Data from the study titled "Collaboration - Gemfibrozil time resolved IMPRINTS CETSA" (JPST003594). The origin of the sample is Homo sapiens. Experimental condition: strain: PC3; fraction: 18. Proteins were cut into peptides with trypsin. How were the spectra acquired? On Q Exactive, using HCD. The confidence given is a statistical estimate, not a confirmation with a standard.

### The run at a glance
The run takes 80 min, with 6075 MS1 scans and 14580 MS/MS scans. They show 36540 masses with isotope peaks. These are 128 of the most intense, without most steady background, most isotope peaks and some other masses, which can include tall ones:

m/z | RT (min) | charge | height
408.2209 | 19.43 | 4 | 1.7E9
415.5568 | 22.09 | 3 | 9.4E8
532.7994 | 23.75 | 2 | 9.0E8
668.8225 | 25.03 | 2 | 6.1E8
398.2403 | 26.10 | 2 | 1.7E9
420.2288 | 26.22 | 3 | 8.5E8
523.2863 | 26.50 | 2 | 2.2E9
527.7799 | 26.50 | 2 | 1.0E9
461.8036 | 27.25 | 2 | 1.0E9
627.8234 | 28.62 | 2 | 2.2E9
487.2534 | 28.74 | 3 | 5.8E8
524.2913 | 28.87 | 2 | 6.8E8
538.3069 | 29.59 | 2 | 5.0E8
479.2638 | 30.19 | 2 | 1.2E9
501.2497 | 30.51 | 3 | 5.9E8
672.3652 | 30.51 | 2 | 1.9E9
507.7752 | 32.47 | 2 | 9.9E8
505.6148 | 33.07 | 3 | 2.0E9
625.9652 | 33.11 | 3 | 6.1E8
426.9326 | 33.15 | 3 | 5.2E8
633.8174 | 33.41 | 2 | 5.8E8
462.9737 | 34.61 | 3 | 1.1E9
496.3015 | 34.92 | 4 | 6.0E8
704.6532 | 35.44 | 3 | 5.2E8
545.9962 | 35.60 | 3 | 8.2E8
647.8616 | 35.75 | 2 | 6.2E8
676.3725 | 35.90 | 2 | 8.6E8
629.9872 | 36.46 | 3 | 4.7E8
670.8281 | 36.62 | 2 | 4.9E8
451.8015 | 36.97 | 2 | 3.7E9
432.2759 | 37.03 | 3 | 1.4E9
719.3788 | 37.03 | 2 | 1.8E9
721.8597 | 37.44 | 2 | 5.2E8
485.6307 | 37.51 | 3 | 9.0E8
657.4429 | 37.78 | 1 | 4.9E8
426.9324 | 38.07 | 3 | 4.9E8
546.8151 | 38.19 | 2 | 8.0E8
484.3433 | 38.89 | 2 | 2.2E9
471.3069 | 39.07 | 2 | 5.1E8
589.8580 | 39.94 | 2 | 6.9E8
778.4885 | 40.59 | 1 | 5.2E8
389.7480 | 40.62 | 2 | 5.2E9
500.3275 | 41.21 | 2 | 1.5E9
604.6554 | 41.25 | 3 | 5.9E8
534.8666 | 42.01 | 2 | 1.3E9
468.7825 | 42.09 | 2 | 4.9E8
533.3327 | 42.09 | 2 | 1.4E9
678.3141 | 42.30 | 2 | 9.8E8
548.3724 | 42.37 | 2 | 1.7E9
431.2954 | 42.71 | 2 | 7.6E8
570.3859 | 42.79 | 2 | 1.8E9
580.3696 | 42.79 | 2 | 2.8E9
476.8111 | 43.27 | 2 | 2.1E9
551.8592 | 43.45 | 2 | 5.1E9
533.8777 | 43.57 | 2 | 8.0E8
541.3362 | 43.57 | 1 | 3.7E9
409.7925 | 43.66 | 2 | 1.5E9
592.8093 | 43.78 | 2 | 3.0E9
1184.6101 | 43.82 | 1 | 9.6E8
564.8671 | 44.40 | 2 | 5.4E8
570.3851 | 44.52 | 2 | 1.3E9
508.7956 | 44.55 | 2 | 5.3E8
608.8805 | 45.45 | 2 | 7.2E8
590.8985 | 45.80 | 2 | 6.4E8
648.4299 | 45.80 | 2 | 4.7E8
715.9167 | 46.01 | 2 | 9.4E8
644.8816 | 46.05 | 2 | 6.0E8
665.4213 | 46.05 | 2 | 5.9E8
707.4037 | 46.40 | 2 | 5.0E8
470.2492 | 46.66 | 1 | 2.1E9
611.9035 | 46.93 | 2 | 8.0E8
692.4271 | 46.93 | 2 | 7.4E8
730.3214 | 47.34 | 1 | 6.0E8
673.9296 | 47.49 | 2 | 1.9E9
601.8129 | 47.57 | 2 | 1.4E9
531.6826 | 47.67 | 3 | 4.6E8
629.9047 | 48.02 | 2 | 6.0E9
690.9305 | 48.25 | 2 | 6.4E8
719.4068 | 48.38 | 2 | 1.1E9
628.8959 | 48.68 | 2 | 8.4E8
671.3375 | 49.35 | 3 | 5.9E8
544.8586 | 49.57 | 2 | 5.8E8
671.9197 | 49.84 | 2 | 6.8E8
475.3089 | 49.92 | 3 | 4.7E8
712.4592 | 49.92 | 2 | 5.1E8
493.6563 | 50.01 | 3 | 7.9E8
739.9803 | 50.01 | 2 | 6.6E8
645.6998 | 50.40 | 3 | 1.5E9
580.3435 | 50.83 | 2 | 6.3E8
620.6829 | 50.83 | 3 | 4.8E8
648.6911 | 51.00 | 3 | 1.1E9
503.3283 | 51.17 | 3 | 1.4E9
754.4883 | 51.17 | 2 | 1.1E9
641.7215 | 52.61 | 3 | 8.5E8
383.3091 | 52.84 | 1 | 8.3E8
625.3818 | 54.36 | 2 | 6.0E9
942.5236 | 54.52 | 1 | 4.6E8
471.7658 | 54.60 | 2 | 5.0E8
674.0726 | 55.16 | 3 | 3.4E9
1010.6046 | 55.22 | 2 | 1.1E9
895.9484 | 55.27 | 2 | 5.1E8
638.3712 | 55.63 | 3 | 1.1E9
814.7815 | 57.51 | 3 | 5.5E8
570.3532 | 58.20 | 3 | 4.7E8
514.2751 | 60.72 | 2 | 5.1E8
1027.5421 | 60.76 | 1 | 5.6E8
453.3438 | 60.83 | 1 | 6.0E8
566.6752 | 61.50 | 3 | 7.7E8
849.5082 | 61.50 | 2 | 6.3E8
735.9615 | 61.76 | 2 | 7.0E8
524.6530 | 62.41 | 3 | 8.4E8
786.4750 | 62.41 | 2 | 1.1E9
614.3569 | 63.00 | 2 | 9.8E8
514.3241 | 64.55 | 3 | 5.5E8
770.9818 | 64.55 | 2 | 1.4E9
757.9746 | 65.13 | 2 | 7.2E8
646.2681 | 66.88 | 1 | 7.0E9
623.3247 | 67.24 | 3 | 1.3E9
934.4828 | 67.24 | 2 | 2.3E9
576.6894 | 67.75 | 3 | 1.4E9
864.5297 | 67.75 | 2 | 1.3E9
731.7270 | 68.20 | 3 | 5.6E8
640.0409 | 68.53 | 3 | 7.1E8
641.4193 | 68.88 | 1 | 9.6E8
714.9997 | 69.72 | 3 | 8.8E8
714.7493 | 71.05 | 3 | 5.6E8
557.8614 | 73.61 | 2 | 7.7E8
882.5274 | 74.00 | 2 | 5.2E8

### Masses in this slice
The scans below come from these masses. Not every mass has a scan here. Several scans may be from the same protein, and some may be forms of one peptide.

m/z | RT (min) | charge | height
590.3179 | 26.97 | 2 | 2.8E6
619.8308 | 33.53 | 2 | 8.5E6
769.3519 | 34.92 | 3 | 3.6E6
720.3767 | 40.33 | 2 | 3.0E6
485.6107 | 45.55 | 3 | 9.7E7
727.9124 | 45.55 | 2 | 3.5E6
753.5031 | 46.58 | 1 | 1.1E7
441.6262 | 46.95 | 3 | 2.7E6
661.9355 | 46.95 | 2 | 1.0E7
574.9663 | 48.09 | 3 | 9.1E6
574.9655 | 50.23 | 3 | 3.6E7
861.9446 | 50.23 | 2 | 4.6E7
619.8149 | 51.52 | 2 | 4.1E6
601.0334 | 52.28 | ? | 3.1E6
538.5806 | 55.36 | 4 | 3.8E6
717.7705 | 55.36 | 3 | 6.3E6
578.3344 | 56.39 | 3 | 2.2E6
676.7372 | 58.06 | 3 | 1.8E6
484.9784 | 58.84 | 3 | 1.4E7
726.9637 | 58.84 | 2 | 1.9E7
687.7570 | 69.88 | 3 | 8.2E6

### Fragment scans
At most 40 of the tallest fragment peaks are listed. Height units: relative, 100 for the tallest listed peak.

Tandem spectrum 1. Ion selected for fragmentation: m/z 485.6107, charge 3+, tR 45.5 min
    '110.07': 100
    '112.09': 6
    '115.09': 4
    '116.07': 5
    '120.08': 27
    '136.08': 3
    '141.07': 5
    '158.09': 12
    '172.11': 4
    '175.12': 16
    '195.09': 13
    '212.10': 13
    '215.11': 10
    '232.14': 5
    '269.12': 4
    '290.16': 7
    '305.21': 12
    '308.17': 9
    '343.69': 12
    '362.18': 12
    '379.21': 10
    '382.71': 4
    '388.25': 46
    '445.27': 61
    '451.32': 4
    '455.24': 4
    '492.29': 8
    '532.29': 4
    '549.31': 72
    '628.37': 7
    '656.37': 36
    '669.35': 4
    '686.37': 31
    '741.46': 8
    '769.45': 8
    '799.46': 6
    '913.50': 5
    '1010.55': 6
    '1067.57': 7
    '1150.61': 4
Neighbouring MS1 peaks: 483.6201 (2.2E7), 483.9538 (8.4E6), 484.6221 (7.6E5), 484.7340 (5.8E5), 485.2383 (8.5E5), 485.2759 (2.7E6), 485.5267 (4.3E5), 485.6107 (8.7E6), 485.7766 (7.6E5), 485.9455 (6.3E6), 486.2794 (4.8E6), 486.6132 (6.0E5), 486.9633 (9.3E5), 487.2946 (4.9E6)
Fragment matches: y1 175.12; y2 232.14; y3 379.21; y4 492.29; y5 549.31; y6 686.37; y6++ 343.69; y7 799.46; y8 913.50; y9 1010.55; y10 1067.57; b1 388.25; b2 445.27; b4 656.37; b5 769.45; y1-NH3 158.09; y2-NH3 215.11; y3-NH3 362.18; y5-NH3 532.29; y6-NH3 669.35; a4 628.37; a5 741.46; int(HG) 195.09; int(PN) 212.10; int(GPN) 269.12; int(LHG) 308.17; int(HGLF) 455.24; imm(H) 110.07; imm(R-NH3) 112.09; imm(F) 120.08; intact tag 305.21
Plausible peptides:
  [+304.2071]-T[-18.0106]GPNLHGLFGR | 0.90
From: Cytochrome c (CYCS, P99999)

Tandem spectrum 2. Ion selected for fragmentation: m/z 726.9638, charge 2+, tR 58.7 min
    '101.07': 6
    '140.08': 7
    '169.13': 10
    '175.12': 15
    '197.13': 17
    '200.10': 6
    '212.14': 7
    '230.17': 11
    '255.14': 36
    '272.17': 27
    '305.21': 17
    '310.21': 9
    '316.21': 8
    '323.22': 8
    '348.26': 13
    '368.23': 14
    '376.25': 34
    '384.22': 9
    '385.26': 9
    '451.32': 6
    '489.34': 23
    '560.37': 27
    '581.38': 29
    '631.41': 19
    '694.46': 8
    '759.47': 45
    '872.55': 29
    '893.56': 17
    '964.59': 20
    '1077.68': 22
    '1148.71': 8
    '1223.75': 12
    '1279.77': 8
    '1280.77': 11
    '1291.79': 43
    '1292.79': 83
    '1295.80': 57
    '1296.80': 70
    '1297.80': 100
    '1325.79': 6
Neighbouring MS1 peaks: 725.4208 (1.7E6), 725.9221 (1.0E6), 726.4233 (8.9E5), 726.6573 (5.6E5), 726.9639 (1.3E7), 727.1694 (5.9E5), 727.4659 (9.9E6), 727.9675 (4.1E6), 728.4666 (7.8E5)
Fragment matches: y1 175.12; y2 272.17; y3 385.26; y5 581.38; y6 694.46; y8 893.56; y9 964.59; y10 1077.68; b1 376.25; b2 489.34; b3 560.37; b4 631.41; b5 759.47; b6 872.55; y2-NH3 255.14; y3-NH3 368.23; a1 348.26; int(PV-CO) 169.13; int(PV) 197.13; int(AQ) 200.10; int(LPV) 310.21; int(LAAQ) 384.22; imm(Q) 101.07; intact tag 305.21
Plausible peptides:
  [+304.2071]-ALAAQLPVLPR | 0.99
From: Oxaloacetate tautomerase FAHD2A, mitochondrial (FAHD2A, Q96GK7)

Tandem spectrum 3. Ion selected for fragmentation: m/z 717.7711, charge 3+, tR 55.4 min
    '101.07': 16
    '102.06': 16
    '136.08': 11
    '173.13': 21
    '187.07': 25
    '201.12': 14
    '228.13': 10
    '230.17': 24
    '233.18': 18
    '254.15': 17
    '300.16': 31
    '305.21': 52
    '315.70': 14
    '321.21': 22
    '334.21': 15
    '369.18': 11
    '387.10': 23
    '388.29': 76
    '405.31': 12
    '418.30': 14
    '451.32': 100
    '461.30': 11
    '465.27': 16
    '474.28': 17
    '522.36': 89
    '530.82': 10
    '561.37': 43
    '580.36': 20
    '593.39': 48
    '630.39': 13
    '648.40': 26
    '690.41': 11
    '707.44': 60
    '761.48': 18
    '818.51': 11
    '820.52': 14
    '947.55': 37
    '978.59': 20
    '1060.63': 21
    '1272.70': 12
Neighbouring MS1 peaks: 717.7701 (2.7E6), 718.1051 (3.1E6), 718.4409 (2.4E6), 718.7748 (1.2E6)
Fragment matches: y1 451.32; y2 522.36; y3 593.39; y4 707.44; y5 820.52; y7 978.59; b2 561.37; b3 648.40; b4 761.48; b5 818.51; b6 947.55; b6++ 474.28; b7 1060.63; b7++ 530.82; y4-NH3 690.41; b3-H2O 630.39; b3-H2O++ 315.70; b6-H2O++ 465.27; a1 405.31; int(SL-CO) 173.13; int(GE) 187.07; int(SL) 201.12; int(LN) 228.13; int(LGE) 300.16; imm(Q) 101.07; imm(E) 102.06; intact tag 305.21
Plausible peptides:
  K[+304.2071]QSLGELIGTLNAAK[+304.2071] | 0.99
From: Triosephosphate isomerase (TPI1, P60174)

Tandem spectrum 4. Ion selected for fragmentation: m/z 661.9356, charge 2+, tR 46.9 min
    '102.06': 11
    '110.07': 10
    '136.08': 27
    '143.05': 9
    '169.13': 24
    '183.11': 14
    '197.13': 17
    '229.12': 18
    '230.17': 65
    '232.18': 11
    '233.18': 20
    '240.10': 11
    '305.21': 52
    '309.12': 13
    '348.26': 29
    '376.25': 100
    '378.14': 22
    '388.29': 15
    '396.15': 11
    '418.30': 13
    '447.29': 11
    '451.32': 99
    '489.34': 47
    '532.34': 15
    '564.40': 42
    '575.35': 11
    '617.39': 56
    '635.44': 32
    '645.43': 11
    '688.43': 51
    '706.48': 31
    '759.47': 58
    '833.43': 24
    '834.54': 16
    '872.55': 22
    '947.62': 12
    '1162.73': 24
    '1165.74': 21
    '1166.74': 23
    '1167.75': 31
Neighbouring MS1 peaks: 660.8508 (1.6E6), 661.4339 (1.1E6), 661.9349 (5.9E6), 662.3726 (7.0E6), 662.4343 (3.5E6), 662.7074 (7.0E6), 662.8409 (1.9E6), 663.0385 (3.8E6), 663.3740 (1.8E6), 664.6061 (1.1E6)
Fragment matches: y1 451.32; y2 564.40; y3 635.44; y4 706.48; y5 834.54; y6 947.62; b1 376.25; b2 489.34; b3 617.39; b4 688.43; b5 759.47; b6 872.55; a1 348.26; intact tag 305.21
Plausible peptides:
  [+304.2071]-ALQAALK[+304.2071] | 0.35
  [+304.2071]-AIQAAIK[+304.2071] | 0.35
  [+304.2071]-ALAQALK[+304.2071] | 0.25
From: Actin-related protein 2/3 complex subunit 5 (ARPC5, O15511) (or a close relative), if the peptide is right

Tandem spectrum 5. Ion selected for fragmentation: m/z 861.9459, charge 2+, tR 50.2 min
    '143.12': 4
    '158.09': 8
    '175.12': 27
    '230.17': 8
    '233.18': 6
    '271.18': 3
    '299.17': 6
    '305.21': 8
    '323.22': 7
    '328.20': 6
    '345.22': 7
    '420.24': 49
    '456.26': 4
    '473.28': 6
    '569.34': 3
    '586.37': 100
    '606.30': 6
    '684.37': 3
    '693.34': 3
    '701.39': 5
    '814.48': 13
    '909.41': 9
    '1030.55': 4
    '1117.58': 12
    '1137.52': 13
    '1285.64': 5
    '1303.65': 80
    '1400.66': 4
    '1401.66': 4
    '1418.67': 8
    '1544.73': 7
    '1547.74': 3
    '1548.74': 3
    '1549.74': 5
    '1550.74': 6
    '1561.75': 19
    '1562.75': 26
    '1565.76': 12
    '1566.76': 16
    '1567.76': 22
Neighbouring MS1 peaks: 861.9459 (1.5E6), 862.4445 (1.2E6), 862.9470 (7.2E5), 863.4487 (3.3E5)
Fragment matches: y1 175.12; y3 345.22; y4 473.28; y5 586.37; y6 701.39; y7 814.48; y9 1030.55; y10 1117.58; y12 1303.65; b1 420.24; b3 606.30; b4 693.34; b6 909.41; b8 1137.52; y1-NH3 158.09; y2-NH3 271.18; y3-NH3 328.20; y4-NH3 456.26; y5-NH3 569.34; y6-NH3 684.37; y12-H2O 1285.64; int(LQG) 299.17; intact tag 305.21
Plausible peptides:
  [+304.2071]-N[+0.9840]GESSELDLQGIR | 0.99
From: Protein canopy homolog 2 (CNPY2, Q9Y2B0)

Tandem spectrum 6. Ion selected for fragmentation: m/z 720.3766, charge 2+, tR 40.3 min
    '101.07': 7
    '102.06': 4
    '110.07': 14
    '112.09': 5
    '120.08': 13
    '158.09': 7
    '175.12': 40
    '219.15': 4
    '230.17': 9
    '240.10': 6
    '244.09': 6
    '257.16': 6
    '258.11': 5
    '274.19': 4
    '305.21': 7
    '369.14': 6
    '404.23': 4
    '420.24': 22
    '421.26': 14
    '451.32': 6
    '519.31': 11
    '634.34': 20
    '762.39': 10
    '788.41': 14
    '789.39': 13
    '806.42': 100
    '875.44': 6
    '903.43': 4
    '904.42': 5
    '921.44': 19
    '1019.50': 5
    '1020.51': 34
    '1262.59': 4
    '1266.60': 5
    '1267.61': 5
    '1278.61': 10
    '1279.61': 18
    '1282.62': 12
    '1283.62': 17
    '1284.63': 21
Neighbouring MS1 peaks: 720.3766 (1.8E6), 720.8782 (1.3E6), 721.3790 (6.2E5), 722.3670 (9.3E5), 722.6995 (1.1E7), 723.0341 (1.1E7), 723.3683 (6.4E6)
Fragment matches: y1 175.12; y2 274.19; y3 421.26; y6 806.42; y7 921.44; y8 1020.51; b1 420.24; b2 519.31; b3 634.34; b4 762.39; b6 1019.50; y1-NH3 158.09; y2-NH3 257.16; y3-NH3 404.23; y6-H2O 788.41; y6-NH3 789.39; y7-H2O 903.43; y7-NH3 904.42; int(QE-H2O) 240.10; int(N[+0.9840]Q) 244.09; int(QE) 258.11; imm(Q) 101.07; imm(E) 102.06; imm(R-NH3) 112.09; imm(F) 120.08; intact tag 305.21
Plausible peptides:
  [+304.2071]-DVN[+0.9840]QQEFVR | 0.99
From: Small ribosomal subunit protein eS19 (RPS19, P39019)

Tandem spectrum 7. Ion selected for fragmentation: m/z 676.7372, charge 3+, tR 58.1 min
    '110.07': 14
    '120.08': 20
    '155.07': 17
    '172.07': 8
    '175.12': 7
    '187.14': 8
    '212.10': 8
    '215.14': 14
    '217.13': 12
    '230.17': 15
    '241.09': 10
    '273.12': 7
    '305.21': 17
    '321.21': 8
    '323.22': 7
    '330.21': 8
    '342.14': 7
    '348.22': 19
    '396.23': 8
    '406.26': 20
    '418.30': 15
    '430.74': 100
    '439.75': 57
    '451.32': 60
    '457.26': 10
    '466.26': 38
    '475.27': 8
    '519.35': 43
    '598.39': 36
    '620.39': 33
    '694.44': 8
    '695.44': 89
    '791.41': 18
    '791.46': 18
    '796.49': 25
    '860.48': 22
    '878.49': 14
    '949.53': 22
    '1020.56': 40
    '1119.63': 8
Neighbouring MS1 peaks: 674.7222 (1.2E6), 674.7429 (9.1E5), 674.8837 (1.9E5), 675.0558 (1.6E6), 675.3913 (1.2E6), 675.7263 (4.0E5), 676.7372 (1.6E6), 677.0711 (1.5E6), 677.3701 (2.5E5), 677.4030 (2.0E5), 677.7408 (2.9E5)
Fragment matches: y1 451.32; y2 598.39; y3 695.44; y3++ 348.22; y4 796.49; b1 406.26; b2 519.35; b3 620.39; b5 791.46; b6 878.49; b7 949.53; b8 1020.56; b9 1119.63; b6-H2O 860.48; int(GN) 172.07; int(IT-CO) 187.14; int(IT) 215.14; int(TGN) 273.12; imm(F) 120.08; intact tag 305.21
Plausible peptides:
  [+304.2071]-TITGNSAAVITPFK[+304.2071] | 0.99
From: Nucleolar and spindle-associated protein 1 (NUSAP1, Q9BXS6)

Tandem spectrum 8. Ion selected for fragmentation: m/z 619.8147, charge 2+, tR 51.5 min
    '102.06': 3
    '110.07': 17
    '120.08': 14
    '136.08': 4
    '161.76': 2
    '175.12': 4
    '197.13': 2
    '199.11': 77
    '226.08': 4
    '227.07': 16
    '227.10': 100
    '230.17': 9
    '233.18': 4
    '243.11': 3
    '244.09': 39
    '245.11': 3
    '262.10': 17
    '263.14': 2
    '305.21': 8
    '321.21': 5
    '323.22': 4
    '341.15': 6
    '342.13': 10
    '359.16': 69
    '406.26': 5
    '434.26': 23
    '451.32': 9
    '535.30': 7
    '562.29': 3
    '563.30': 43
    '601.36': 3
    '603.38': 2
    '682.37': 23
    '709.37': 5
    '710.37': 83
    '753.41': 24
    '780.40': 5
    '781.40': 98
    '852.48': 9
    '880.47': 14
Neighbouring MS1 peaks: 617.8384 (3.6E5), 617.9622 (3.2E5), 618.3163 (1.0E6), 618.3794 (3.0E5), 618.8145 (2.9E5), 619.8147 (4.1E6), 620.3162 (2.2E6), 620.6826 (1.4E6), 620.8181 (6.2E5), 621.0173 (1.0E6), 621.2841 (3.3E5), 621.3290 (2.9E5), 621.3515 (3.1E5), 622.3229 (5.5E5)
Fragment matches: y2 262.10; y3 359.16; b1 434.26; b2 563.30; b3 710.37; b4 781.40; b5 880.47; y2-H2O 244.09; y3-H2O 341.15; y3-NH3 342.13; a1 406.26; a2 535.30; a3 682.37; a4 753.41; a5 852.48; int(VP) 197.13; int(PE-CO) 199.11; int(PE) 227.10; imm(E) 102.06; imm(F) 120.08; intact tag 305.21
Plausible peptides:
  [+304.2071]-EEFAVPEN | 0.99
From: Ubiquilin-1 (UBQLN1, Q9UMX0) (or a close relative)

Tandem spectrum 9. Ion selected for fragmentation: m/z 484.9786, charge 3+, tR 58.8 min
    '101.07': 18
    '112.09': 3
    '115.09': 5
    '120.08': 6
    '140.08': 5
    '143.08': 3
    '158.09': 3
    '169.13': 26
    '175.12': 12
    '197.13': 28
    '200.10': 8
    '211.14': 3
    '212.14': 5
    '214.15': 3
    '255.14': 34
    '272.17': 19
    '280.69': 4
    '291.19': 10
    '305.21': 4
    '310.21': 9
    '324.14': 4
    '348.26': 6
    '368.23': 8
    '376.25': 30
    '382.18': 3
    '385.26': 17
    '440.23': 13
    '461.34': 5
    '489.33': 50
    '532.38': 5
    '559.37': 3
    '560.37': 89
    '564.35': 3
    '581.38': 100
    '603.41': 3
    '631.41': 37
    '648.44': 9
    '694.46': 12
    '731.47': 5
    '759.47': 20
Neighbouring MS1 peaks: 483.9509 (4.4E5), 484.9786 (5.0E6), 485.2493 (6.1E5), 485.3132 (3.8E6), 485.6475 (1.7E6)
The same neutral mass as scan 2, in a different charge state and at about the same time. Recurring here: that scan's b3, b4, b5, y1, y2, y3, y5 and y6.
Fragment matches: y1 175.12; y2 272.17; y3 385.26; y5 581.38; y5++ 291.19; y6 694.46; b1 376.25; b2 489.33; b3 560.37; b4 631.41; b5 759.47; y1-NH3 158.09; y2-NH3 255.14; y3-NH3 368.23; y5-NH3 564.35; a1 348.26; a2 461.34; a3 532.38; a4 603.41; a5 731.47; int(AA-CO) 115.09; int(AA) 143.08; int(PV-CO) 169.13; int(PV) 197.13; int(AQ) 200.10; int(LP) 211.14; int(LPV) 310.21; imm(Q) 101.07; imm(R-NH3) 112.09; intact tag 305.21
Plausible peptides:
  [+304.2071]-ALAAQLPVLPR | 0.99
From: Oxaloacetate tautomerase FAHD2A, mitochondrial (FAHD2A, Q96GK7)

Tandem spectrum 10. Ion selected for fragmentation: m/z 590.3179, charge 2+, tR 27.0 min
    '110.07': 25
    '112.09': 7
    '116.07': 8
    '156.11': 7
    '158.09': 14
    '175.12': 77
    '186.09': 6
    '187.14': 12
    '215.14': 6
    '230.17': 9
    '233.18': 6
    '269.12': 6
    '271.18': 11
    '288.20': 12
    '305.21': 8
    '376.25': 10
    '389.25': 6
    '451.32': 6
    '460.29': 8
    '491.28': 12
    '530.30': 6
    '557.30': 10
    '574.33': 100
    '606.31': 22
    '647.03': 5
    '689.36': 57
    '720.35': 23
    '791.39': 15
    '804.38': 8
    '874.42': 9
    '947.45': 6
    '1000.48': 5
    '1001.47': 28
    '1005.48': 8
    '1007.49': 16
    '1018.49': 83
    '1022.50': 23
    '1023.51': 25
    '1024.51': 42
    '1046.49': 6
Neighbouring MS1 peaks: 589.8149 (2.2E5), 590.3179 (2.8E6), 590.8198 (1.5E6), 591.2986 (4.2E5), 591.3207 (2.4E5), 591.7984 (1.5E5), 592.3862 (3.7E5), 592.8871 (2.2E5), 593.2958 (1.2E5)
Fragment matches: y1 175.12; y2 288.20; y3 389.25; y4 460.29; y5 574.33; y6 689.36; y7 804.38; b1 376.25; b2 491.28; b3 606.31; b4 720.35; b5 791.39; y1-NH3 158.09; y2-NH3 271.18; y5-NH3 557.30; b6-H2O 874.42; int(NA) 186.09; int(TI-CO) 187.14; int(TI) 215.14; imm(R-NH3) 112.09; intact tag 305.21
Plausible peptides:
  [+304.2071]-ADDNATIR | 0.99
From: Eukaryotic translation initiation factor 3 subunit G (EIF3G, O75821)

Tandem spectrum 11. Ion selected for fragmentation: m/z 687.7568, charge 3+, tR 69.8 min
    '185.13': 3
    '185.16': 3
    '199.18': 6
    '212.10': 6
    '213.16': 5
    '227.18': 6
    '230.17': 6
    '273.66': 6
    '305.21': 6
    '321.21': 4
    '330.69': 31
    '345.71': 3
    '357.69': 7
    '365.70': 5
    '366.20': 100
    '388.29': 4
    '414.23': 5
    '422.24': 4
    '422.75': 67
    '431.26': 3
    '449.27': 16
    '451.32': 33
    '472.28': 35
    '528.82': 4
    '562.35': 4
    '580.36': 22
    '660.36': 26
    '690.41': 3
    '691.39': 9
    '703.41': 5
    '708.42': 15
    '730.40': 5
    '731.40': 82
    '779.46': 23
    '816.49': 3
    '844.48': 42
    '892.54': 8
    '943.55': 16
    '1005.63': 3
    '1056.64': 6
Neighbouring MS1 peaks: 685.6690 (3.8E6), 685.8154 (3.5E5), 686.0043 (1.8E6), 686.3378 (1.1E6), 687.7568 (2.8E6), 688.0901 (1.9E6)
Fragment matches: y1 451.32; y2 580.36; y3 708.42; y4 779.46; y5 892.54; y6 1005.63; b2 449.27; b4 660.36; b5 731.40; b6 844.48; b7 943.55; b8 1056.64; y2-H2O 562.35; y3-H2O 690.41; y3-NH3 691.39; y3-H2O++ 345.71; b2-H2O 431.26; a5 703.41; a6 816.49; int(AL) 185.13; int(LV-CO) 185.16; int(LL-CO) 199.18; int(PN) 212.10; int(LV) 213.16; int(LL) 227.18; intact tag 305.21
Plausible peptides:
  [+304.2071]-GSPNALVLLIAQEK[+304.2071] | 0.99
From: Glutathione synthetase (GSS, P48637)

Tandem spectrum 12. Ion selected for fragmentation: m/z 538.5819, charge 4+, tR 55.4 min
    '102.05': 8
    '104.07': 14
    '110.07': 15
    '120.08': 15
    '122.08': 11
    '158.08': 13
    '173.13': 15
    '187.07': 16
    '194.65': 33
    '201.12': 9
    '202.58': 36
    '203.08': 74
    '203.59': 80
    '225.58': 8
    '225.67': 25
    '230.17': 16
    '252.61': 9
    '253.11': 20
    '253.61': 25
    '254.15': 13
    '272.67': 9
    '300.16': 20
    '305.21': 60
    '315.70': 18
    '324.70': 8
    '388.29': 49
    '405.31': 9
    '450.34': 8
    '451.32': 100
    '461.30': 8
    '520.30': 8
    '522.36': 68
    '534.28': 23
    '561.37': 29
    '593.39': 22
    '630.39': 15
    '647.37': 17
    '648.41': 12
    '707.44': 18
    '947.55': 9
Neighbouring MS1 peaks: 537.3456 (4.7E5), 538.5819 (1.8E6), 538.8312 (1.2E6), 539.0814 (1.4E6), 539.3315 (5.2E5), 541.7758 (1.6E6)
The same neutral mass as scan 3, in a different charge state and at about the same time. The peaks in common include that scan's b2, b3, b6, y1, y2, y3 and y4.
Fragment matches: y1 451.32; y2 522.36; y3 593.39; y4 707.44; b2 561.37; b3 648.41; b3++ 324.70; b6 947.55; b2-NH3++ 272.67; b3-H2O 630.39; b3-H2O++ 315.70; a1 405.31; int(LGE) 300.16; imm(E) 102.05; intact tag 305.21
Plausible peptides:
  K[+304.2071]QSLGELIGTLNAAK[+304.2071] | 0.85
  [+304.2071]-KQSLGELIGTLNAAK[+304.2071] | 0.05
From: Triosephosphate isomerase (TPI1, P60174)

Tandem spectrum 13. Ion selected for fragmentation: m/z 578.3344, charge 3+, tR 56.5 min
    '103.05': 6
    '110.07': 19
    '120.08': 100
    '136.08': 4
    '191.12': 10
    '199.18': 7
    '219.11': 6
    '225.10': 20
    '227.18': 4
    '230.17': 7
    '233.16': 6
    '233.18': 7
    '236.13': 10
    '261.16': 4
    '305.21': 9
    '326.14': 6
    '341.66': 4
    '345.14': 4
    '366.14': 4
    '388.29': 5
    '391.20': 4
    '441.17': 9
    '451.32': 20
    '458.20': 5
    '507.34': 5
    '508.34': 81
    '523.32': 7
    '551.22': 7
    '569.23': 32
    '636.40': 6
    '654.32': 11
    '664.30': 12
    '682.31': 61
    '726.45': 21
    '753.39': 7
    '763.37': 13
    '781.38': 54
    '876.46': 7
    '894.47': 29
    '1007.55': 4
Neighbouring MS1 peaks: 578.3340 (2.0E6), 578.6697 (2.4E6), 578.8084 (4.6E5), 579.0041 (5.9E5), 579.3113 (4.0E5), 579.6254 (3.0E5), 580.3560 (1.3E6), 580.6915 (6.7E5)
Fragment matches: y1 451.32; y2 508.34; y4 726.45; b2 225.10; b3 326.14; b4 441.17; b5 569.23; b6 682.31; b6++ 341.66; b7 781.38; b7++ 391.20; b8 894.47; b9 1007.55; b5-H2O 551.22; b6-H2O 664.30; b7-H2O 763.37; b8-H2O 876.46; a6 654.32; a7 753.39; int(FA-CO) 191.12; int(LI-CO) 199.18; int(FA) 219.11; int(LI) 227.18; int(IF-CO) 233.16; int(IF) 261.16; int(TDQ) 345.14; imm(H) 110.07; imm(F) 120.08; intact tag 305.21
Plausible peptides:
  SHTDQLVLIFAGK[+304.2071] | 0.99
From: Ubiquilin-1 (UBQLN1, Q9UMX0)

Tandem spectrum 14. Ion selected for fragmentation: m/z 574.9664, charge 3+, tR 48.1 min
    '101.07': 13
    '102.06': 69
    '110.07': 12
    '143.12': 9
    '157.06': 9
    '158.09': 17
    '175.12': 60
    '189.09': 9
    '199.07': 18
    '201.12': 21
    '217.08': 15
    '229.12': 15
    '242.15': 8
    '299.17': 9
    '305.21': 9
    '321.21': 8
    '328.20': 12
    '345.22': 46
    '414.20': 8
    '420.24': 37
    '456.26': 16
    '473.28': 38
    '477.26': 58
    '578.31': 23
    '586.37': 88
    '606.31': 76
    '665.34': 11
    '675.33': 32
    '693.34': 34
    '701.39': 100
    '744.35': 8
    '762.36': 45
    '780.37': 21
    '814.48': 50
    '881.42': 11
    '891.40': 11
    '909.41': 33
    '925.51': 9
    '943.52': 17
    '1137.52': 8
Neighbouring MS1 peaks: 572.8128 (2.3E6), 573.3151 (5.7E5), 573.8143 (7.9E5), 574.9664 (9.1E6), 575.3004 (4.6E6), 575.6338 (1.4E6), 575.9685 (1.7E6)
Same neutral mass as scan 5, in a different charge state, but 2 min earlier. The peaks in common include that scan's b6, b8, y1, y3, y4, y5, y6 and y7.
Fragment matches: y1 175.12; y3 345.22; y4 473.28; y5 586.37; y6 701.39; y7 814.48; y8 943.52; b1 420.24; b2 477.26; b3 606.31; b4 693.34; b5 780.37; b6 909.41; b8 1137.52; y1-NH3 158.09; y3-NH3 328.20; y4-NH3 456.26; y8-H2O 925.51; b4-H2O 675.33; b5-H2O 762.36; b6-H2O 891.40; a3 578.31; a4 665.34; a6 881.42; int(ES-CO) 189.09; int(ES-H2O) 199.07; int(LD-CO) 201.12; int(ES) 217.08; int(LD) 229.12; int(LQ) 242.15; int(LQG) 299.17; int(DLQG) 414.20; imm(Q) 101.07; imm(E) 102.06; intact tag 305.21
Plausible peptides:
  [+304.2071]-N[+0.9840]GESSELDLQGIR | 0.99
From: Protein canopy homolog 2 (CNPY2, Q9Y2B0)

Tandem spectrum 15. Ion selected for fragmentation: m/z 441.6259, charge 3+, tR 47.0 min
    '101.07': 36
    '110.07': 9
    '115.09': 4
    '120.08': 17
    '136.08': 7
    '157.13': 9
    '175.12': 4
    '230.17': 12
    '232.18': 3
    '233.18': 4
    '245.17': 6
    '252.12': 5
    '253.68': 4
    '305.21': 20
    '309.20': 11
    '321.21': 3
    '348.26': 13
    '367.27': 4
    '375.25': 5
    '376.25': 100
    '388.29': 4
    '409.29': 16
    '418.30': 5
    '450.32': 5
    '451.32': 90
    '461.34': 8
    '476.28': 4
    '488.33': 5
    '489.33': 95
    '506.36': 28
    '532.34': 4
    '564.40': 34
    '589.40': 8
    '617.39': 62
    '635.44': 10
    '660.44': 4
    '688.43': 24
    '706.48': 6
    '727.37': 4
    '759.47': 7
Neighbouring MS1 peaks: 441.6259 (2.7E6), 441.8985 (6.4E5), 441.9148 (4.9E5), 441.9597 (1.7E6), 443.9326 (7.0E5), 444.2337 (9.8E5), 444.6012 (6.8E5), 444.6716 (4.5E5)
Fragment matches: y1 451.32; y2 564.40; y3 635.44; y4 706.48; b1 376.25; b2 489.33; b3 617.39; b4 688.43; b5 759.47; a1 348.26; a2 461.34; a3 589.40; a4 660.44; imm(Q) 101.07; intact tag 305.21
Plausible peptides:
  [+304.2071]-ALQAALK[+304.2071] | 0.45
  [+304.2071]-AIQAAIK[+304.2071] | 0.45
  [+304.2071]-ALAQALK[+304.2071] | 0.05
From: Actin-related protein 2/3 complex subunit 5 (ARPC5, O15511) (or a close relative)

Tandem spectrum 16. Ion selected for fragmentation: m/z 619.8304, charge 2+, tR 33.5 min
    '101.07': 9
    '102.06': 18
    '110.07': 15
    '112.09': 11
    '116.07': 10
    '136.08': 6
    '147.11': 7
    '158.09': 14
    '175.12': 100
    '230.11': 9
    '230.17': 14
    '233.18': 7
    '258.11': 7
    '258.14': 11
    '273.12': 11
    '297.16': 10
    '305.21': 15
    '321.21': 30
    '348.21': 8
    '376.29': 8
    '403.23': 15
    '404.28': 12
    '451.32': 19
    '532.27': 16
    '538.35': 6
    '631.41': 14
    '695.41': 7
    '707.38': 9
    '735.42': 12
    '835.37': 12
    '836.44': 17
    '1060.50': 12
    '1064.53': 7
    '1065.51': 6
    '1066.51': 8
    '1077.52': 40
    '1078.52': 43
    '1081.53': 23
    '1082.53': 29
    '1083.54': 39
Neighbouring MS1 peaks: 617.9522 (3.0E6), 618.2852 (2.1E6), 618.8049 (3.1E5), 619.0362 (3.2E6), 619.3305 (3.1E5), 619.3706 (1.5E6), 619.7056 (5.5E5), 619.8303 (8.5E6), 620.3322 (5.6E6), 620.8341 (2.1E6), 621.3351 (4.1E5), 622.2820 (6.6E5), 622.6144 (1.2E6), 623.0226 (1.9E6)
Fragment matches: y1 175.12; y3 403.23; y4 532.27; y7 835.37; b1 404.28; b4 707.38; b5 836.44; b7 1064.53; y1-NH3 158.09; y2-NH3 273.12; a1 376.29; imm(E) 102.06; imm(R-NH3) 112.09; intact tag 305.21
Plausible peptides:
  [+304.2071]-VSSEELDR | 0.98
From: Autophagy-related protein 101 (ATG101, Q9BSB4)

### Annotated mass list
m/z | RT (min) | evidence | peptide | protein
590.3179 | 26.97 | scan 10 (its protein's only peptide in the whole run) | [+304.2071]-ADDNATIR | EIF3G (rests on one peptide)
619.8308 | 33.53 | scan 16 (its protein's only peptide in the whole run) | [+304.2071]-VSSEELDR | ATG101 (rests on one peptide)
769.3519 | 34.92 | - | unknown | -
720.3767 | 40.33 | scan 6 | [+304.2071]-DVN[+0.9840]QQEFVR | RPS19
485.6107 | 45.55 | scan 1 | [+304.2071]-T[-18.0106]GPNLHGLFGR | CYCS
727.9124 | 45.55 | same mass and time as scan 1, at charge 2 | [+304.2071]-T[-18.0106]GPNLHGLFGR | CYCS
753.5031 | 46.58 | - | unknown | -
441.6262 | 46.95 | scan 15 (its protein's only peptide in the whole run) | [+304.2071]-ALQAALK[+304.2071] (I or L uncertain) | ARPC5 (or a close relative) (rests on one peptide)
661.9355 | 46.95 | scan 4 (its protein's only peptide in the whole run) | [+304.2071]-ALQAALK[+304.2071] (only a guess) | ARPC5 (or a close relative), if the peptide is right (rests on one peptide)
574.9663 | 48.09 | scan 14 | [+304.2071]-N[+0.9840]GESSELDLQGIR | CNPY2
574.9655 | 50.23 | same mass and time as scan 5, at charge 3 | [+304.2071]-N[+0.9840]GESSELDLQGIR | CNPY2
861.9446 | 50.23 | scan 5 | [+304.2071]-N[+0.9840]GESSELDLQGIR | CNPY2
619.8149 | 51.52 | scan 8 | [+304.2071]-EEFAVPEN | UBQLN1 (or a close relative)
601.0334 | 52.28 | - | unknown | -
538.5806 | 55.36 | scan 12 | K[+304.2071]QSLGELIGTLNAAK[+304.2071] (site uncertain) | TPI1
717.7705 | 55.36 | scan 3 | K[+304.2071]QSLGELIGTLNAAK[+304.2071] | TPI1
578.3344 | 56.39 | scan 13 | SHTDQLVLIFAGK[+304.2071] | UBQLN1
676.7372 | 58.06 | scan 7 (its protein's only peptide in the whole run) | [+304.2071]-TITGNSAAVITPFK[+304.2071] | NUSAP1 (rests on one peptide)
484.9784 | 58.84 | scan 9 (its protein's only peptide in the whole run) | [+304.2071]-ALAAQLPVLPR | FAHD2A (rests on one peptide)
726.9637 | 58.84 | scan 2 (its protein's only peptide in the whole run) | [+304.2071]-ALAAQLPVLPR | FAHD2A (rests on one peptide)
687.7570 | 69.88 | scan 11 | [+304.2071]-GSPNALVLLIAQEK[+304.2071] | GSS

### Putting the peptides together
- Scans 8 and 13: 2 peptides of Ubiquilin-1 (UBQLN1, Q9UMX0). These scans cover residues 48-55 and 71-83 of its 589 residues. 1 of the peptides could also come from a close relative.